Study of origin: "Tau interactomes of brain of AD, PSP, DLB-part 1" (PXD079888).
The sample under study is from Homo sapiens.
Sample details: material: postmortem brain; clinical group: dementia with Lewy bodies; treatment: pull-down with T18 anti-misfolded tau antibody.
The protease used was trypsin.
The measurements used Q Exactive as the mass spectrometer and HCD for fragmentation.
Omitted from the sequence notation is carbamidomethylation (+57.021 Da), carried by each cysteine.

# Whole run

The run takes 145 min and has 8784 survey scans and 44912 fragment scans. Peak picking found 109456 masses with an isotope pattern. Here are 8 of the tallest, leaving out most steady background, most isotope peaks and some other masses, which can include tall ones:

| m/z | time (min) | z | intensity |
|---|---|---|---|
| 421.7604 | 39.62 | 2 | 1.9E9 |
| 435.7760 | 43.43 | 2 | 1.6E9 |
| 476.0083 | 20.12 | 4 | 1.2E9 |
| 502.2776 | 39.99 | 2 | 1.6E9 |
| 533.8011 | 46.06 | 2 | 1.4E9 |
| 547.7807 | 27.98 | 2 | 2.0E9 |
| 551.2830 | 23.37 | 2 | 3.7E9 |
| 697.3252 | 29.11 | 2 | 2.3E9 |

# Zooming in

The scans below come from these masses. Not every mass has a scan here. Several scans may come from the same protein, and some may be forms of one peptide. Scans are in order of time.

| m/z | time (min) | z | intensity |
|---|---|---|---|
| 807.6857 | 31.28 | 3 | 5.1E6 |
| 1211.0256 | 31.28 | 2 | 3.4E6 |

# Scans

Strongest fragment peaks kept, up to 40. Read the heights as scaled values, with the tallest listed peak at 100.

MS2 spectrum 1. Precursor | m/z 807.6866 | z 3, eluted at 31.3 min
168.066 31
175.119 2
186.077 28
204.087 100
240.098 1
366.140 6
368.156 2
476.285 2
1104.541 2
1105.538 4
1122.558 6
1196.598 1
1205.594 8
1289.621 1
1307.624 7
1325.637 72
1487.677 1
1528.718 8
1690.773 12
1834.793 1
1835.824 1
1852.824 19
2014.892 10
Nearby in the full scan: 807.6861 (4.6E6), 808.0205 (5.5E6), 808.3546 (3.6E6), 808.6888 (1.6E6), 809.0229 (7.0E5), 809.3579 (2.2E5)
Labelled peaks: HexNAc oxonium at 204.09, Y1 at 1325.64, HexNAc-2H2O oxonium at 168.07, HexNAc-H2O oxonium at 186.08, Y4 at 1852.82, Y3 at 1690.77, Y5 at 2014.89, Y2 at 1528.72, HexHexNAc oxonium at 366.14, Y0 at 1122.56, y_1 at 175.12, b_3-18 at 368.16, y_4 at 476.29, b_2-18 at 240.10
Proposed peptide: EQQFN[Glycan:HexNAc4Hex3]STIR, fairly high, 90%

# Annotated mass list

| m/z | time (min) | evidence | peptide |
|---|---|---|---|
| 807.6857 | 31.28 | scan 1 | EQQFN[Glycan:HexNAc4Hex3]STIR |
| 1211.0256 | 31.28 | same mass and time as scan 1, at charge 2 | EQQFN[Glycan:HexNAc4Hex3]STIR |